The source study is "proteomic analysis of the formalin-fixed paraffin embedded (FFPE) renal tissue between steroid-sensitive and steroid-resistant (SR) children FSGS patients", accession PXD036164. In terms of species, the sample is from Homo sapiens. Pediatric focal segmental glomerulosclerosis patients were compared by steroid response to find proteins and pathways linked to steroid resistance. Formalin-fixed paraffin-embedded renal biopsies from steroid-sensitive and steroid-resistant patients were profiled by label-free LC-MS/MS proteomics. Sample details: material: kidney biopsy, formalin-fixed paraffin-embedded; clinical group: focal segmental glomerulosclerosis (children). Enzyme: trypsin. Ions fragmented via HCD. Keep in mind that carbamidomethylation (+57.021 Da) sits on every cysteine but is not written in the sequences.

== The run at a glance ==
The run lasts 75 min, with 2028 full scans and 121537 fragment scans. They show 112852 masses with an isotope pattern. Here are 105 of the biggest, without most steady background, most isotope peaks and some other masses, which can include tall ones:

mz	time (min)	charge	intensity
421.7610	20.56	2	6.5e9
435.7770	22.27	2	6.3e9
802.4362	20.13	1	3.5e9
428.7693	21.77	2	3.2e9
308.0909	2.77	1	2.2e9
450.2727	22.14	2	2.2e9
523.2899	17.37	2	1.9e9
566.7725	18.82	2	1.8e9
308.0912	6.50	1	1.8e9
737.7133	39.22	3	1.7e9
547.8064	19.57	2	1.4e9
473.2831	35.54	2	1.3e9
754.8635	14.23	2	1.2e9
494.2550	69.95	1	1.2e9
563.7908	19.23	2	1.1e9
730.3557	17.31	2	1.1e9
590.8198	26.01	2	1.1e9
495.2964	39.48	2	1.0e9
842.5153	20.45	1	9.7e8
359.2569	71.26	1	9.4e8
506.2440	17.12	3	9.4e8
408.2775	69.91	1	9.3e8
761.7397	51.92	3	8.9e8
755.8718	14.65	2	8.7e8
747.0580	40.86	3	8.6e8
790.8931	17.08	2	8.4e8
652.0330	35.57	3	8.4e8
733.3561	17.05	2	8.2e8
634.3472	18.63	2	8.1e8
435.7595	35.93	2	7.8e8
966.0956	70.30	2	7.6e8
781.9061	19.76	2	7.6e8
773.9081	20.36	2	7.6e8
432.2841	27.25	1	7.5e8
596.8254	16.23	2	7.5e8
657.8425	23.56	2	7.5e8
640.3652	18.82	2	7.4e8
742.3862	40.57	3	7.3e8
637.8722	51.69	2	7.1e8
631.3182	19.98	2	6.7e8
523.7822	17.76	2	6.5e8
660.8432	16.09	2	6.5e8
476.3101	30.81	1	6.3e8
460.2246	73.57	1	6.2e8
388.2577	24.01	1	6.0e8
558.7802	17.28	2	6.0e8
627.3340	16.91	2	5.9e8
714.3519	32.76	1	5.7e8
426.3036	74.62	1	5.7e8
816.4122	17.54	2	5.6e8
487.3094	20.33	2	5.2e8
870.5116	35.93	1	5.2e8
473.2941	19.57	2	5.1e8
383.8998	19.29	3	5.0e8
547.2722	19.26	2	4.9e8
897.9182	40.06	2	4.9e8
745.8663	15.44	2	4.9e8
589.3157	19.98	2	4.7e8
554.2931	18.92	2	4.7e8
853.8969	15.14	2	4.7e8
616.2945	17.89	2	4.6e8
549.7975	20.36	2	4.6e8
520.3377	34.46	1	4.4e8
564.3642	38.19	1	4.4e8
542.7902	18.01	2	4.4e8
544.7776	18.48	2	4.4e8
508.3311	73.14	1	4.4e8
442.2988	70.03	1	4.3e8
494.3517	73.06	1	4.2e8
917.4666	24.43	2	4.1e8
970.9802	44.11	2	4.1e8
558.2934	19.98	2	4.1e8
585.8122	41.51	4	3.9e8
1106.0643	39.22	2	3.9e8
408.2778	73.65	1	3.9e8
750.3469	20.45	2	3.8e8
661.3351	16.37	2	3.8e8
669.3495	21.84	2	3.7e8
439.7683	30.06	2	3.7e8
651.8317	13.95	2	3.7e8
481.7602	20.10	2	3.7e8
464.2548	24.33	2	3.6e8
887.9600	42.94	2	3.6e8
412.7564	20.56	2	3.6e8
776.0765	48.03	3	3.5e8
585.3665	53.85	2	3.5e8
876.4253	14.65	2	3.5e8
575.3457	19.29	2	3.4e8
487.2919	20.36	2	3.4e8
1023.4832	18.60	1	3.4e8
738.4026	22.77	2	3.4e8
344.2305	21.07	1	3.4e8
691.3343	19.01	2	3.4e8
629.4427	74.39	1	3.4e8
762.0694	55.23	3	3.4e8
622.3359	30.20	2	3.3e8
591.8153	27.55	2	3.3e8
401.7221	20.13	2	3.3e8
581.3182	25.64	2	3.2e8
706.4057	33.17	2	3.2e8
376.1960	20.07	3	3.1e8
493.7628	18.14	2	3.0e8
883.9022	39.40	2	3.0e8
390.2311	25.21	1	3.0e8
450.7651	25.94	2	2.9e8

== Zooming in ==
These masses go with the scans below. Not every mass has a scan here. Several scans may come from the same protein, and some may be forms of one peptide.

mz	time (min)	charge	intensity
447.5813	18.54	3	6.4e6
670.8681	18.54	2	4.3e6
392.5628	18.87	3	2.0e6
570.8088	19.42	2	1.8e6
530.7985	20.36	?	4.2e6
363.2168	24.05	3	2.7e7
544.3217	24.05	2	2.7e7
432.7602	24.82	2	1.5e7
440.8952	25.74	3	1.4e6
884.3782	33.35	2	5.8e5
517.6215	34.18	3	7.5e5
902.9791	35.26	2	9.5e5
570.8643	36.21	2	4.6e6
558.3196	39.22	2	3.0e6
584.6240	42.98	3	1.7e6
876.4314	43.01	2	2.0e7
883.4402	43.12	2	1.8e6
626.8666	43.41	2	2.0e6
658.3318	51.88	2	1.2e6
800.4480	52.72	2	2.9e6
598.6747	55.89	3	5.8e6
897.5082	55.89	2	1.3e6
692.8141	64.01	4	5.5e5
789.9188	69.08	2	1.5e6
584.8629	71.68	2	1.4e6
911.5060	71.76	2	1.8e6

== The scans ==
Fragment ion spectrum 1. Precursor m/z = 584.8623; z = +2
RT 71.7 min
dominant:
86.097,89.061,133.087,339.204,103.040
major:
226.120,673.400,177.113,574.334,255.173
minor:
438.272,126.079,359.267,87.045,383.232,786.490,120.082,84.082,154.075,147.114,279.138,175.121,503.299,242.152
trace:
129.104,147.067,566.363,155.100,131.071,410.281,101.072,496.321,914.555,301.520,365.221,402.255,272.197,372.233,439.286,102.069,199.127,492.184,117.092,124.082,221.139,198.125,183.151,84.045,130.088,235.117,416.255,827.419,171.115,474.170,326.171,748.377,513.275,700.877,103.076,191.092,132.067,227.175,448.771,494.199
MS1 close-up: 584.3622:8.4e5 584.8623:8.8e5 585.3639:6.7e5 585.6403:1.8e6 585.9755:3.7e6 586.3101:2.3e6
Ranked matches:
1. (fo)-ILQLVATGAVR [likely, 80%]
Protein: Glutamine--tRNA ligase (QARS1, P47897), if the peptide is right
Peak annotations:
175.12,y1
402.26,y4
503.30,y5
574.33,y6
673.40,y7
786.49,y8
914.56,y9
255.17,b2
383.23,b3
496.32,b4
448.77,y9-H2O²⁺
365.22,b3-H2O
227.18,a2
84.05,imm(Q-NH3)
86.10,imm(L/I)
101.07,imm(Q)

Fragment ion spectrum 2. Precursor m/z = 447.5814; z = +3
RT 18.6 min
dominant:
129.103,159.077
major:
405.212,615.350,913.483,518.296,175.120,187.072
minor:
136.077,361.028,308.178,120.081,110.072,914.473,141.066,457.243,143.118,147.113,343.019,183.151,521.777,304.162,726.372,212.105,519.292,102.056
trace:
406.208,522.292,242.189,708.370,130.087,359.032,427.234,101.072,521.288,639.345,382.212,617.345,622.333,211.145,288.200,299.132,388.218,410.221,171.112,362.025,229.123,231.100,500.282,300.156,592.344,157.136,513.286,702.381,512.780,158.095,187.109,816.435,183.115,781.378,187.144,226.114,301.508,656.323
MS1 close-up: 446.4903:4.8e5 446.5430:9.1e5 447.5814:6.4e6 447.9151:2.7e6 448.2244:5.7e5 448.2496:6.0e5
Ranked matches:
1. DALKPNSPLTER [confident, 99%]
Protein: Tetratricopeptide repeat protein 38 (TTC38, Q5R3I4)
Peak annotations:
175.12,y1
304.16,y2
405.21,y3
518.30,y4
615.35,y5
308.18,y5²⁺
702.38,y6
816.44,y7
913.48,y8
457.24,y8²⁺
521.29,y9²⁺
187.07,b2
300.16,b3
639.35,b6
726.37,b7
519.29,b10²⁺
158.10,y1-NH3
500.28,y4-H2O
512.78,y9-NH3²⁺
622.33,b6-NH3
708.37,b7-H2O
159.08,a2
183.15,internal-PL-CO
211.15,internal-PL
212.11,internal-PN
231.10,internal-TE
242.19,internal-LK
427.23,internal-KPNS
102.06,imm(E)
513.29,y9-NH3²⁺+i

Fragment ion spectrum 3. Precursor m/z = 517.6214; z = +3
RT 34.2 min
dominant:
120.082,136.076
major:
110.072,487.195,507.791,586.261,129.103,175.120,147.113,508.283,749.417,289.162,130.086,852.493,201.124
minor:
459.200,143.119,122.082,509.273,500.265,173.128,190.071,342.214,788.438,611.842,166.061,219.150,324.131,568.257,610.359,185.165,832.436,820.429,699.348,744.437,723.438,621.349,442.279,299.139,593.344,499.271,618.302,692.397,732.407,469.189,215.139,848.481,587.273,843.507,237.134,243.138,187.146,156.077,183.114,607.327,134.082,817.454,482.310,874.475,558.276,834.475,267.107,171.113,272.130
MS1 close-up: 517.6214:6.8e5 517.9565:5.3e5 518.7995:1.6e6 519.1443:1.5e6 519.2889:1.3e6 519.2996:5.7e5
Ranked matches:
1. (fo)-HTGYVIELQHVVK [probable, 90%]
Protein: Glutamine--tRNA ligase (QARS1, P47897)
Peak annotations:
147.11,y1
173.13,y3²⁺
482.31,y4
610.36,y5
723.44,y6
852.49,y7
166.06,b1
267.11,b2
324.13,b3
487.20,b4
586.26,b5
699.35,b6
129.10,y1-H2O
130.09,y1-NH3
593.34,y5-NH3
834.48,y7-H2O
469.19,b4-H2O
568.26,b5-H2O
459.20,a4
110.07,imm(H)
136.08,imm(Y)

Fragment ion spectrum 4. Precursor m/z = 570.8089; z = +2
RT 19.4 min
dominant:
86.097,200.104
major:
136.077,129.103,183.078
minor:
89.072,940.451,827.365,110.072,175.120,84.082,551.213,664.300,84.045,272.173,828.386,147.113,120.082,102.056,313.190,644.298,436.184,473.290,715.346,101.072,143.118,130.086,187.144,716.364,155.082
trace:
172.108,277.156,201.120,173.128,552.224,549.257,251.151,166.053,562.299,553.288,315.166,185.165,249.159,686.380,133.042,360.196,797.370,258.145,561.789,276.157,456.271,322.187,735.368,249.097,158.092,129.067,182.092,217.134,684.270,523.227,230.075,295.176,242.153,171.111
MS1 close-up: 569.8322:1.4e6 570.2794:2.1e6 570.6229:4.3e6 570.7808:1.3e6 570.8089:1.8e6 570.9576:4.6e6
Ranked matches:
1. QALIAPGDAER [likely, 75%]
Protein: Talin-2 (TLN2, Q9Y4G6), if the peptide is right
Peak annotations:
175.12,y1
644.30,y6
715.35,y7
200.10,b2
313.19,b3
158.09,y1-NH3
182.09,b2-H2O
183.08,b2-NH3
295.18,b3-H2O
101.07,a1
172.11,a2
562.30,parent-NH3²⁺
84.05,imm(E-H2O)
86.10,imm(L/I)
102.06,imm(E)
Likely co-fragmented peptide: AQLYIDCEK (2+, m/z 570.28): y1 147.11, y2 276.16, y4 551.21, y5 664.30, y6 827.37, y7 940.45

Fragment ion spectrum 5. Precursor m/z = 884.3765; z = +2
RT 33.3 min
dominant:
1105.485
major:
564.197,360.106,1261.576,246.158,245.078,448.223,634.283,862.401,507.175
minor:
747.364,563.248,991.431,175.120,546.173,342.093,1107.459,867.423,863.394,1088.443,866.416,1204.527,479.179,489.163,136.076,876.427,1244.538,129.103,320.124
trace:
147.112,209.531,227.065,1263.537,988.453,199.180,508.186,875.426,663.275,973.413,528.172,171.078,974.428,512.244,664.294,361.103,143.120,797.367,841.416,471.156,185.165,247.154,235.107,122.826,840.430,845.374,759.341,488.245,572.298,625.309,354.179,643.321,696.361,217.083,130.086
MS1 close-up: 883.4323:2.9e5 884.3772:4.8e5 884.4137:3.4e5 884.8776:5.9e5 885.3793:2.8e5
Ranked matches:
1. (fo)-SEDFGVNEDLADSDAR [probable, 85%]
Protein: Annexin A1 (ANXA1, P04083)
Peak annotations:
175.12,y1
246.16,y2
448.22,y4
563.25,y5
634.28,y6
747.36,y7
862.40,y8
991.43,y9
1105.49,y10
1261.58,y12
245.08,b2
360.11,b3
507.18,b4
564.20,b5
663.28,b6
845.37,y8-NH3
1088.44,y10-NH3
1244.54,y12-NH3
227.07,b2-H2O
342.09,b3-H2O
489.16,b4-H2O
217.08,a2
479.18,a4
320.12,internal-DFG

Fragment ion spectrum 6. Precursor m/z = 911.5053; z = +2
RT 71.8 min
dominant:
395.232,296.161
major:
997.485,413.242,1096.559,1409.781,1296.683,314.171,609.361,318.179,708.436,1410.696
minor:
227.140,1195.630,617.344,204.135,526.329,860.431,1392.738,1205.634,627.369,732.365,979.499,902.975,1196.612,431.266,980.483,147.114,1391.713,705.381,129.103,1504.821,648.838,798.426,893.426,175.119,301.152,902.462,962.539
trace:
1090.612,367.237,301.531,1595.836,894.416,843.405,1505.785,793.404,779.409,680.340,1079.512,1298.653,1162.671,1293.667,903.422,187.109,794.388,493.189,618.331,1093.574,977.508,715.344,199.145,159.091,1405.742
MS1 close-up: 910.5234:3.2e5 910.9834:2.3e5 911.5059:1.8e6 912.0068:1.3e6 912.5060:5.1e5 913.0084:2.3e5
Ranked matches:
1. (fo)-VVSVLTVVHQDWLNGK [probable, 90%]
Protein: Immunoglobulin heavy constant gamma 2 (IGHG2, P01859)
Peak annotations:
147.11,y1
204.14,y2
318.18,y3
431.27,y4
617.34,y5
732.37,y6
860.43,y7
997.49,y8
1096.56,y9
1195.63,y10
1296.68,y11
648.84,y11²⁺
1409.78,y12
705.38,y12²⁺
1595.84,y14
798.43,y14²⁺
227.14,b2
314.17,b3
413.24,b4
526.33,b5
627.37,b6
1090.61,b10
1205.63,b11
1391.71,b12
1504.82,b13
129.10,y1-H2O
187.11,y2-NH3
301.15,y3-NH3
715.34,y6-NH3
843.41,y7-NH3
1079.51,y9-NH3
1392.74,y12-NH3
296.16,b3-H2O
395.23,b4-H2O
609.36,b6-H2O
708.44,b7-H2O
199.15,a2
902.98,parent-NH3²⁺
159.09,imm(W)

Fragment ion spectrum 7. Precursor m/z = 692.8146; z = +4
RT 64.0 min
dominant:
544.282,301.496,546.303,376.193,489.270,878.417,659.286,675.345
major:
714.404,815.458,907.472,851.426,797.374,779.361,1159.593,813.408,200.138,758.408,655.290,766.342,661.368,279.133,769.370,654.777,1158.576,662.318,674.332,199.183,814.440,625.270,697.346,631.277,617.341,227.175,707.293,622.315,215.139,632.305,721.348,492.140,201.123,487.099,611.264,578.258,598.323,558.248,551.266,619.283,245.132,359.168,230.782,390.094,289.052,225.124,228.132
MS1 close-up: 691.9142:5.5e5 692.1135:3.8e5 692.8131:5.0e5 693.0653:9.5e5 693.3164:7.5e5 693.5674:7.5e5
Ranked matches: no peptide assigned

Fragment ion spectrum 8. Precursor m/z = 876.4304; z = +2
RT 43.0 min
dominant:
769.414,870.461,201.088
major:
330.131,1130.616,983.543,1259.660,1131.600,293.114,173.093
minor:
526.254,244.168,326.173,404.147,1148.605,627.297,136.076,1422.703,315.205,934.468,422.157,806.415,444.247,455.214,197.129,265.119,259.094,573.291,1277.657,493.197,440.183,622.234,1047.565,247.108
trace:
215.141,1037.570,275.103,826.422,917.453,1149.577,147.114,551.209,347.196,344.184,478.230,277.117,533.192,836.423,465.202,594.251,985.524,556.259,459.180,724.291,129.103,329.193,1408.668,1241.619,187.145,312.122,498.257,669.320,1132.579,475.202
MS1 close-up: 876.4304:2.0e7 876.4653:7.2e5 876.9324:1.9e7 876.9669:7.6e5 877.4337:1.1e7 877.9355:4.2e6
Ranked matches:
1. AEEYEFLTPVEEAPK [confident, 99%]
Protein: Rho GDP-dissociation inhibitor 1 (ARHGDIA, P52565)
Peak annotations:
147.11,y1
244.17,y2
315.21,y3
444.25,y4
573.29,y5
769.41,y7
870.46,y8
983.54,y9
1130.62,y10
1259.66,y11
201.09,b2
330.13,b3
493.20,b4
622.23,b5
129.10,y1-H2O
556.26,y5-NH3
312.12,b3-H2O
173.09,a2
465.20,a4
187.15,internal-LT-CO
197.13,internal-PV
215.14,internal-LT
259.09,internal-EE
265.12,internal-EY-CO
275.10,internal-EY-H2O
277.12,internal-EF
293.11,internal-EY
326.17,internal-PVE
404.15,internal-EEY-H2O
422.16,internal-EEY
440.18,internal-YEF
455.21,internal-PVEE
526.25,internal-PVEEA
136.08,imm(Y)

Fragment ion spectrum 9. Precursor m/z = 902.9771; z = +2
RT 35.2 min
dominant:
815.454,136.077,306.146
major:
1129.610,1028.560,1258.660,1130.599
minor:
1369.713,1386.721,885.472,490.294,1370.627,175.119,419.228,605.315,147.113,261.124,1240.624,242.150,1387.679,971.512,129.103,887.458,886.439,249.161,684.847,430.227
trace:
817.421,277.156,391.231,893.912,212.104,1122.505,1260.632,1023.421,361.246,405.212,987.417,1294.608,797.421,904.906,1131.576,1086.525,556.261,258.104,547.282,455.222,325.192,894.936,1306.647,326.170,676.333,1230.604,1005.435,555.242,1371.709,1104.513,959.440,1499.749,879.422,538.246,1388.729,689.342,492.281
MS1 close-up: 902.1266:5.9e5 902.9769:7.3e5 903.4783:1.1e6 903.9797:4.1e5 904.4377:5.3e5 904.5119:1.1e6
Ranked matches:
1. AAYLQETGK(fo)PLDETLK [probable, 90%]
Protein: Annexin A1 (ANXA1, P04083)
Peak annotations:
147.11,y1
361.25,y3
490.29,y4
605.32,y5
815.45,y7
1028.56,y9
1129.61,y10
1258.66,y11
1386.72,y12
306.15,b3
419.23,b4
547.28,b5
676.33,b6
129.10,y1-H2O
1240.62,y11-H2O
684.85,y12-H2O²⁺
242.15,internal-LQ
249.16,internal-YL-CO
277.16,internal-YL
326.17,internal-PLD
405.21,internal-YLQ
556.26,internal-PLDET
136.08,imm(Y)

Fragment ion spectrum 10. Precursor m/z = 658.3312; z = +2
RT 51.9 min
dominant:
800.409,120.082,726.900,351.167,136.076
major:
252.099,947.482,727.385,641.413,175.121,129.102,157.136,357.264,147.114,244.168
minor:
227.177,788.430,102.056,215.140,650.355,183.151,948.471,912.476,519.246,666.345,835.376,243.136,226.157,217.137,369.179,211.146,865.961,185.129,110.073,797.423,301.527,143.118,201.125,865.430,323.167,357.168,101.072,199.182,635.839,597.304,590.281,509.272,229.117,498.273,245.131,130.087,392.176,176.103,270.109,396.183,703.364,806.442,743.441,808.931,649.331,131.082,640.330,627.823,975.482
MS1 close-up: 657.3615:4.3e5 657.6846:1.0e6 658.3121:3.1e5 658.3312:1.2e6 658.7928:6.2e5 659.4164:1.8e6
Ranked matches:
1. (fo)-GPSVFPLAPCSR [probable, 90%]
Protein: Immunoglobulin heavy constant gamma 2 (IGHG2, P01859) (or a close relative)
Peak annotations:
175.12,y1
519.25,y4
590.28,y5
703.36,y6
800.41,y7
947.48,y8
270.11,b3
369.18,b4
797.42,b8
252.10,b3-H2O
351.17,b4-H2O
649.33,parent-H2O²⁺
120.08,imm(F)

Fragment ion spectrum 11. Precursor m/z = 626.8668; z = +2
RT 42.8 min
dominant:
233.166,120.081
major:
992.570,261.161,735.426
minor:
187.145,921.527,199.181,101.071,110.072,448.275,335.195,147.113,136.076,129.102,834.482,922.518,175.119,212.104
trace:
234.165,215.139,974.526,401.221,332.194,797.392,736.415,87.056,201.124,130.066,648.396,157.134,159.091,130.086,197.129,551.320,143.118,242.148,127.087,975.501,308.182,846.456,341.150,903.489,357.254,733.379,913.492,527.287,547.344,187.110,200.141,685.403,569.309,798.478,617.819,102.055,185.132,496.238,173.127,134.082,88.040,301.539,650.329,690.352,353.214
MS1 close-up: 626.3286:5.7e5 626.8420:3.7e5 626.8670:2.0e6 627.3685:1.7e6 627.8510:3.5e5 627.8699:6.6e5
Ranked matches:
1. FLASVSTVLTSK [confident, 99%]
Protein: Hemoglobin subunit alpha (HBA1, P69905) (or a close relative)
Peak annotations:
147.11,y1
335.20,y3
448.28,y4
547.34,y5
648.40,y6
735.43,y7
834.48,y8
921.53,y9
992.57,y10
261.16,b2
332.19,b3
129.10,y1-H2O
130.09,y1-NH3
401.22,b4-H2O
233.17,a2
173.13,internal-TV-CO
187.11,internal-SV
187.15,internal-LT-CO
197.13,internal-LT-H2O
201.12,internal-TV
215.14,internal-LT
120.08,imm(F)

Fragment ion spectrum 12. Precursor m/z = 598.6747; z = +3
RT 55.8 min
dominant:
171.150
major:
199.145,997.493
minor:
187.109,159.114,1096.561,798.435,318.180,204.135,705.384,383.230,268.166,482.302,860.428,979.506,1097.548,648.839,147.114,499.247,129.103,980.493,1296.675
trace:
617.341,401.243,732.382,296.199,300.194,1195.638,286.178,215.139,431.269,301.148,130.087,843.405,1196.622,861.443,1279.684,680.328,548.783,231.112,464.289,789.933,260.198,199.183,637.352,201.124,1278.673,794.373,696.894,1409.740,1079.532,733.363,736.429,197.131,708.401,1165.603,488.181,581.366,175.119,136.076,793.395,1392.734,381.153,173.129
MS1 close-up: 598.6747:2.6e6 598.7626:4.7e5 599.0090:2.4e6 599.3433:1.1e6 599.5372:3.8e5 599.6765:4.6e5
Compared with scan 6, the neutral mass is about 27.99 Da lighter. The peaks in common include that scan's y7, y8, y9, y10, y11, y11²⁺, y12²⁺ and y14²⁺. Shifted by that mass: scan 6's b2 to 199.15, b3 to 286.18.
Ranked matches:
1. VVSVLTVVHQDWLNGK [confident, 99%]
Protein: Immunoglobulin heavy constant gamma 2 (IGHG2, P01859)
Peak annotations:
147.11,y1
204.14,y2
318.18,y3
431.27,y4
617.34,y5
732.38,y6
860.43,y7
997.49,y8
499.25,y8²⁺
1096.56,y9
548.78,y9²⁺
1195.64,y10
1296.68,y11
648.84,y11²⁺
1409.74,y12
705.38,y12²⁺
798.44,y14²⁺
199.15,b2
286.18,b3
129.10,y1-H2O
130.09,y1-NH3
187.11,y2-NH3
301.15,y3-NH3
843.41,y7-NH3
1079.53,y9-NH3
1278.67,y11-H2O
1392.73,y12-NH3
789.93,y14-NH3²⁺
268.17,b3-H2O
581.37,b6-H2O
171.15,a2
173.13,internal-TV-CO
197.13,internal-LT-H2O
201.12,internal-TV
215.14,internal-LT
300.19,internal-SVL
381.15,internal-HQD
401.24,internal-SVLT
1279.68,y11-H2O+i

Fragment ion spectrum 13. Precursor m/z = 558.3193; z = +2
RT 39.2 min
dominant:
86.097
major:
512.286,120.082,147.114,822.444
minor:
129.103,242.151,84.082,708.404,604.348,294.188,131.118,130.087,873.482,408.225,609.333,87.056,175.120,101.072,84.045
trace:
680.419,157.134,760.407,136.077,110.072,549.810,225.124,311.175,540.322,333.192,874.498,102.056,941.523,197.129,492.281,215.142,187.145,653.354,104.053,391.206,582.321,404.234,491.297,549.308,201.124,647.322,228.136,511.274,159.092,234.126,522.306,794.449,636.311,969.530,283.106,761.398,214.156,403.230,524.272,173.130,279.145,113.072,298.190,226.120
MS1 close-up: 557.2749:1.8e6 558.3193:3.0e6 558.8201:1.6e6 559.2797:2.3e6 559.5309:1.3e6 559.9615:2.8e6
Ranked matches:
1. (fo)-LRVDPVNFK [likely, 80%]
Protein: Hemoglobin subunit alpha (HBA1, P69905) (or a close relative), if the peptide is right
Peak annotations:
147.11,y1
408.23,y3
604.35,y5
298.19,b2
512.29,b4
609.33,b5
708.40,b6
822.44,b7
969.53,b8
129.10,y1-H2O
130.09,y1-NH3
941.52,a8
549.31,parent-H2O²⁺
549.81,parent-NH3²⁺
197.13,internal-PV
311.18,internal-PVN
84.08,imm(K-NH3)
86.10,imm(L/I)
87.06,imm(N)
120.08,imm(F)

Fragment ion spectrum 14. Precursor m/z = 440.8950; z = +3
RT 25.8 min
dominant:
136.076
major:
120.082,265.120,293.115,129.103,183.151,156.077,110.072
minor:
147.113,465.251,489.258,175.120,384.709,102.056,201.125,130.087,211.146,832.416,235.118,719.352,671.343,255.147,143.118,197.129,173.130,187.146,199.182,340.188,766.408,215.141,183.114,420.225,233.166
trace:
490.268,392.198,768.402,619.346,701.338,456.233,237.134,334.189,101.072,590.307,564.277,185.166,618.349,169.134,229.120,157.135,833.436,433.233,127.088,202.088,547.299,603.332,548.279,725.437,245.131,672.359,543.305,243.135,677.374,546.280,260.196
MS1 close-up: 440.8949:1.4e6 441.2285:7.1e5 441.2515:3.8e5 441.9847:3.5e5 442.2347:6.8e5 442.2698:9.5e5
Ranked matches:
1. YEVPLETPHVH [confident, 99%]
Protein: Lysosomal alpha-glucosidase (GAA, P10253)
Peak annotations:
156.08,y1
255.15,y2
392.20,y3
489.26,y4
245.13,y4²⁺
590.31,y5
719.35,y6
465.25,y8²⁺
293.12,b2
832.42,b7
237.13,y2-H2O
701.34,y6-H2O
456.23,y8-H2O²⁺
265.12,a2
334.19,internal-PHV
340.19,internal-PLE
102.06,imm(E)
110.07,imm(H)
136.08,imm(Y)

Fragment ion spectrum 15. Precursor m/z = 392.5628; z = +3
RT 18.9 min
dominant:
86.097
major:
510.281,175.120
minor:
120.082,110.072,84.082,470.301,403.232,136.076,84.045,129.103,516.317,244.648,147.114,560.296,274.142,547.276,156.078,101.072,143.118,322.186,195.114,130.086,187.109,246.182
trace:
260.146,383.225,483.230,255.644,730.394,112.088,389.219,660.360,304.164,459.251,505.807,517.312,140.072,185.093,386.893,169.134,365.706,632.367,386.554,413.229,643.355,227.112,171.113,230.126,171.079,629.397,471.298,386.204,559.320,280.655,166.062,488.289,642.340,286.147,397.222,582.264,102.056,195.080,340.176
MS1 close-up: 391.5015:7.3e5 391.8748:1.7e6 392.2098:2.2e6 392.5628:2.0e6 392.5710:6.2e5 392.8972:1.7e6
Ranked matches:
1. (fo)-HRPQLLVER [probable, 85%]
Protein: Glutamine--tRNA ligase (QARS1, P47897)
Peak annotations:
175.12,y1
304.16,y2
403.23,y3
516.32,y4
629.40,y5
505.81,y8²⁺
166.06,b1
547.28,b4
274.14,b4²⁺
660.36,b5
386.20,y3-NH3
632.37,a5
386.55,parent-H2O³⁺
84.05,imm(E-H2O)
86.10,imm(L/I)
101.07,imm(Q)
102.06,imm(E)
110.07,imm(H)
112.09,imm(R-NH3)

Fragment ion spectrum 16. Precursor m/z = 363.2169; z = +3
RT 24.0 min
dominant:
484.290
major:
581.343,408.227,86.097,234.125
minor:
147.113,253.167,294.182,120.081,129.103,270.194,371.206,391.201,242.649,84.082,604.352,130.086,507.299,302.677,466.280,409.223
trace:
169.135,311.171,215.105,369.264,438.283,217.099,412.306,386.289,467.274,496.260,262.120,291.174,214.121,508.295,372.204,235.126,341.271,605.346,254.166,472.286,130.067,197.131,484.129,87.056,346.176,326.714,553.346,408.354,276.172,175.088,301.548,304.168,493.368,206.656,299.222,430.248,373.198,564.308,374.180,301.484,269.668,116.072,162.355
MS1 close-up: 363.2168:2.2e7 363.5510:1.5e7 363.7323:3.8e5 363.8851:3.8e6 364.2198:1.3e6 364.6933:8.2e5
Ranked matches:
1. LRVDPVNFK [confident, 99%]
Protein: Hemoglobin subunit alpha (HBA1, P69905) (or a close relative)
Peak annotations:
147.11,y1
294.18,y2
408.23,y3
507.30,y4
604.35,y5
302.68,y5²⁺
270.19,b2
369.26,b3
484.29,b4
242.65,b4²⁺
581.34,b5
291.17,b5²⁺
129.10,y1-H2O
130.09,y1-NH3
276.17,y2-H2O
391.20,y3-NH3
253.17,b2-NH3
466.28,b4-H2O
341.27,a3
553.35,a5
169.14,internal-PV-CO
197.13,internal-PV
214.12,internal-VN
215.11,internal-VD
234.13,internal-NF-CO
262.12,internal-NF
311.17,internal-PVN
371.21,internal-RVD
84.08,imm(K-NH3)
86.10,imm(L/I)
87.06,imm(N)
120.08,imm(F)

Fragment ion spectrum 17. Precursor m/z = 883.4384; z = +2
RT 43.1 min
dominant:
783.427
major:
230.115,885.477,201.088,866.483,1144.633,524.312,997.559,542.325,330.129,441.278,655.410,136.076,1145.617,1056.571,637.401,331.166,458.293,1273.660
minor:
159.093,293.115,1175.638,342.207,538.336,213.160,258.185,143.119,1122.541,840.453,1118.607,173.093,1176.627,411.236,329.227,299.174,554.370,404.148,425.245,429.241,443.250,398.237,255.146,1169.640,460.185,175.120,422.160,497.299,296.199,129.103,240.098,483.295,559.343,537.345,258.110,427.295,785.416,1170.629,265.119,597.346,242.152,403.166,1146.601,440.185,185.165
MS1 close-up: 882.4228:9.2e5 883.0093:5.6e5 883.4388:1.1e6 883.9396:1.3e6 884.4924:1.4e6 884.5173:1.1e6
Ranked matches:
1. AEEYEFLTPVEEAPK(me) [unlikely, 25%]
2. AEEYEFLTPVE(me)EAPK [unlikely, 5%]
3. AEEYEFLTPVEE(me)APK [unlikely, 5%]
The site of the modification is ambiguous.
Protein: Rho GDP-dissociation inhibitor 1 (ARHGDIA, P52565), if the peptide is right
Peak annotations for the first candidate:
258.19,y2
783.43,y7
997.56,y9
1144.63,y10
1273.66,y11
201.09,b2
330.13,b3
143.12,y1-H2O
173.09,a2
404.15,internal-EEY-H2O
422.16,internal-EEY
440.19,internal-YEF
136.08,imm(Y)

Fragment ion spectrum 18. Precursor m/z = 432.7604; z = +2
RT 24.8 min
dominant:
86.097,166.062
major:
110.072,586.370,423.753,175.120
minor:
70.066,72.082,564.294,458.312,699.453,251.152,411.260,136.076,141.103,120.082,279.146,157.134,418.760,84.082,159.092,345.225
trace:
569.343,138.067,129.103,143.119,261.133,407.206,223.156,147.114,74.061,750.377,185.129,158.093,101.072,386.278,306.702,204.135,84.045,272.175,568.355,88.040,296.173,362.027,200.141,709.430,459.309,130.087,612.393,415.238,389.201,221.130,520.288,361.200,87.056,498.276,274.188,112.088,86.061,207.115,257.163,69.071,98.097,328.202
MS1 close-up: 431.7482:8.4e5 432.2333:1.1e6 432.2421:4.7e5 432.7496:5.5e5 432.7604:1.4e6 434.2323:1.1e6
Ranked matches:
1. (fo)-HLQLAVR [probable, 90%]
Protein: Histone H2A type 2-B (H2AC21, Q8IUE6)
Peak annotations:
175.12,y1
274.19,y2
345.23,y3
458.31,y4
586.37,y5
699.45,y6
166.06,b1
279.15,b2
407.21,b3
520.29,b4
158.09,y1-NH3
257.16,y2-NH3
328.20,y3-NH3
569.34,y5-NH3
261.13,b2-H2O
389.20,b3-H2O
138.07,a1
251.15,a2
423.75,parent-H2O²⁺
157.13,internal-LA-CO
185.13,internal-LA
72.08,imm(V)
84.05,imm(Q-NH3)
86.10,imm(L/I)
101.07,imm(Q)
110.07,imm(H)
112.09,imm(R-NH3)

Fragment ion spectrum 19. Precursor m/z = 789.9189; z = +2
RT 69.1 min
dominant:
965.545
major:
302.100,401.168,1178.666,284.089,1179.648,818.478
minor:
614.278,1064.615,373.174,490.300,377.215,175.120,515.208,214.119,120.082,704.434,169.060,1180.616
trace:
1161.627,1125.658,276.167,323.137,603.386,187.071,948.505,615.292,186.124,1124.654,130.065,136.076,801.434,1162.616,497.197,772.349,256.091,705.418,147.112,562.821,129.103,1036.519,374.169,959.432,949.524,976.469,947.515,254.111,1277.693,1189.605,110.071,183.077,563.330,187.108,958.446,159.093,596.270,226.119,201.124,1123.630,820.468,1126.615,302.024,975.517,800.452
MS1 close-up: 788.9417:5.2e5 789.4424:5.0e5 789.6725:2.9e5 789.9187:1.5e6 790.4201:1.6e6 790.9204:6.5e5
Ranked matches:
1. (fo)-GTDVNVFNTILTTR [probable, 90%]
Protein: Annexin A1 (ANXA1, P04083)
Peak annotations:
175.12,y1
276.17,y2
377.22,y3
490.30,y4
603.39,y5
704.43,y6
818.48,y7
965.55,y8
1064.62,y9
1178.67,y10
187.07,b2
302.10,b3
401.17,b4
515.21,b5
614.28,b6
1161.63,y10-NH3
169.06,b2-H2O
284.09,b3-H2O
497.20,b5-H2O
596.27,b6-H2O
373.17,a4
186.12,internal-VN-CO
214.12,internal-VN
120.08,imm(F)

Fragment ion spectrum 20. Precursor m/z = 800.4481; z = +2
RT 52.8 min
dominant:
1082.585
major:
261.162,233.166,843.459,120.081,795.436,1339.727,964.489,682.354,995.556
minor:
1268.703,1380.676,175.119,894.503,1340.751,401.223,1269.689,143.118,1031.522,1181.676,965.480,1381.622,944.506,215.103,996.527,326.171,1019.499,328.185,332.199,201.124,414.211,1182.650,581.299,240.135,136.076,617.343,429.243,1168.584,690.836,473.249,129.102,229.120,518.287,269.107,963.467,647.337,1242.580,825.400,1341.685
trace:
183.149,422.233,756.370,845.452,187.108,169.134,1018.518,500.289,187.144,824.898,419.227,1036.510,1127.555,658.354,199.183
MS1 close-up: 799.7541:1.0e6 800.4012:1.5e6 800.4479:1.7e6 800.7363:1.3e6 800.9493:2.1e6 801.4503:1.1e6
Compared with scan 11, this peptide measures about 347.16 Da heavier. The peaks in common include scan 11's b2 and b3. Moved by the same mass: that scan's y3 to 682.35 (y5 here), y4 to 795.44 (y6 here), y5 to 894.50 (y7 here), y6 to 995.56 (y8 here), y7 to 1082.59 (y9 here).
Ranked matches:
1. FLASVSTVLTSK(fo)YR [probable, 90%]
Protein: Hemoglobin subunit alpha (HBA1, P69905) (or a close relative)
Peak annotations:
175.12,y1
581.30,y4
682.35,y5
795.44,y6
894.50,y7
995.56,y8
1082.59,y9
1181.68,y10
1268.70,y11
1339.73,y12
261.16,b2
332.20,b3
419.23,b4
518.29,b5
401.22,b4-H2O
500.29,b5-H2O
233.17,a2
187.11,internal-SV
201.12,internal-TV
120.08,imm(F)
136.08,imm(Y)

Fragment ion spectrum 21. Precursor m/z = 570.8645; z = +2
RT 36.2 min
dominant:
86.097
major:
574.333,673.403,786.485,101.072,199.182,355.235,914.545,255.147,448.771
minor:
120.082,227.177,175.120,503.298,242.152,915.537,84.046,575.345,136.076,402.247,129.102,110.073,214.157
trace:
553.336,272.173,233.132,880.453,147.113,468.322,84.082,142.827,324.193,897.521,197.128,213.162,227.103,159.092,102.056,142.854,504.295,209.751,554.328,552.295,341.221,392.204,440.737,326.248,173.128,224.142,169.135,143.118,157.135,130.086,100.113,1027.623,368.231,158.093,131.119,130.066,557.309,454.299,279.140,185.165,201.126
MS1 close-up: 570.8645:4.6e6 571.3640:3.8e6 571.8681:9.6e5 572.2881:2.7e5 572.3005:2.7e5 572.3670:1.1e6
Ranked matches:
1. ILQLVATGAVR [confident, 99%]
Protein: Glutamine--tRNA ligase (QARS1, P47897)
Peak annotations:
175.12,y1
402.25,y4
503.30,y5
574.33,y6
673.40,y7
786.49,y8
914.55,y9
1027.62,y10
227.18,b2
355.24,b3
468.32,b4
158.09,y1-NH3
557.31,y6-NH3
897.52,y9-NH3
448.77,y9-H2O²⁺
199.18,a2
185.17,internal-LV-CO
213.16,internal-LV
214.16,internal-LQ-CO
242.15,internal-LQ
341.22,internal-QLV
84.05,imm(Q-NH3)
86.10,imm(L/I)
101.07,imm(Q)

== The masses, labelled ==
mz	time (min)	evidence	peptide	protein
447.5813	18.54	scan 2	DALKPNSPLTER	TTC38
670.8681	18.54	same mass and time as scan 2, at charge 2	DALKPNSPLTER	TTC38
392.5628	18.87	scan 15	(fo)-HRPQLLVER	QARS1
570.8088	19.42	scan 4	QALIAPGDAER (uncertain)	TLN2, if the peptide is right
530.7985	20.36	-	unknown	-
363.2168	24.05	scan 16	LRVDPVNFK	HBA1 (or a close relative)
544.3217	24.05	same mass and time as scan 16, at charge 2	LRVDPVNFK	HBA1 (or a close relative)
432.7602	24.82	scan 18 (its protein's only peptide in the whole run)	(fo)-HLQLAVR	H2AC21 (rests on one peptide)
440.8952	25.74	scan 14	YEVPLETPHVH	GAA
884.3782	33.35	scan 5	(fo)-SEDFGVNEDLADSDAR	ANXA1
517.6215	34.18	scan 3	(fo)-HTGYVIELQHVVK	QARS1
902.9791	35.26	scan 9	AAYLQETGK(fo)PLDETLK	ANXA1
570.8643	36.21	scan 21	ILQLVATGAVR	QARS1
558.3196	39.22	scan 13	(fo)-LRVDPVNFK (uncertain)	HBA1 (or a close relative), if the peptide is right
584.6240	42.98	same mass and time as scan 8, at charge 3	AEEYEFLTPVEEAPK	ARHGDIA
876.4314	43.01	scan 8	AEEYEFLTPVEEAPK	ARHGDIA
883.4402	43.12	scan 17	AEEYEFLTPVEEAPK(me) (only a guess)	ARHGDIA, if the peptide is right
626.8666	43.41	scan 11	FLASVSTVLTSK	HBA1 (or a close relative)
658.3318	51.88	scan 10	(fo)-GPSVFPLAPCSR	IGHG2 (or a close relative)
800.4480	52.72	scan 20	FLASVSTVLTSK(fo)YR	HBA1 (or a close relative)
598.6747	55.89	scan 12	VVSVLTVVHQDWLNGK	IGHG2
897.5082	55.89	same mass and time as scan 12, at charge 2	VVSVLTVVHQDWLNGK	IGHG2
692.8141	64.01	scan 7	unknown	-
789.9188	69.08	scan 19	(fo)-GTDVNVFNTILTTR	ANXA1
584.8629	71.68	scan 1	(fo)-ILQLVATGAVR (uncertain)	QARS1, if the peptide is right
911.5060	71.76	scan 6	(fo)-VVSVLTVVHQDWLNGK	IGHG2

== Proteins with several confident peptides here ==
- Scans 3, 15 and 21: 3 peptides of Glutamine--tRNA ligase (QARS1, P47897). These scans cover residues 133-141, 499-509 and 640-652 of its 775 residues. Scan 1 may belong here too.
- Scans 5, 9 and 19: 3 peptides of Annexin A1 (ANXA1, P04083). These scans cover residues 82-97, 189-204 and 215-228 of its 346 residues.
- Scans 6, 10 and 12: 2 peptides of Immunoglobulin heavy constant gamma 2 (IGHG2, P01859). These scans cover residues 5-16 and 181-196 of its 395 residues. 1 of the peptides could also come from a close relative.
- Scans 11, 16 and 20: 3 peptides of Hemoglobin subunit alpha (HBA1, P69905). These scans cover residues 92-100 and 129-142 of its 142 residues. 1 of the peptides could also come from a close relative. Scan 13 may belong here too.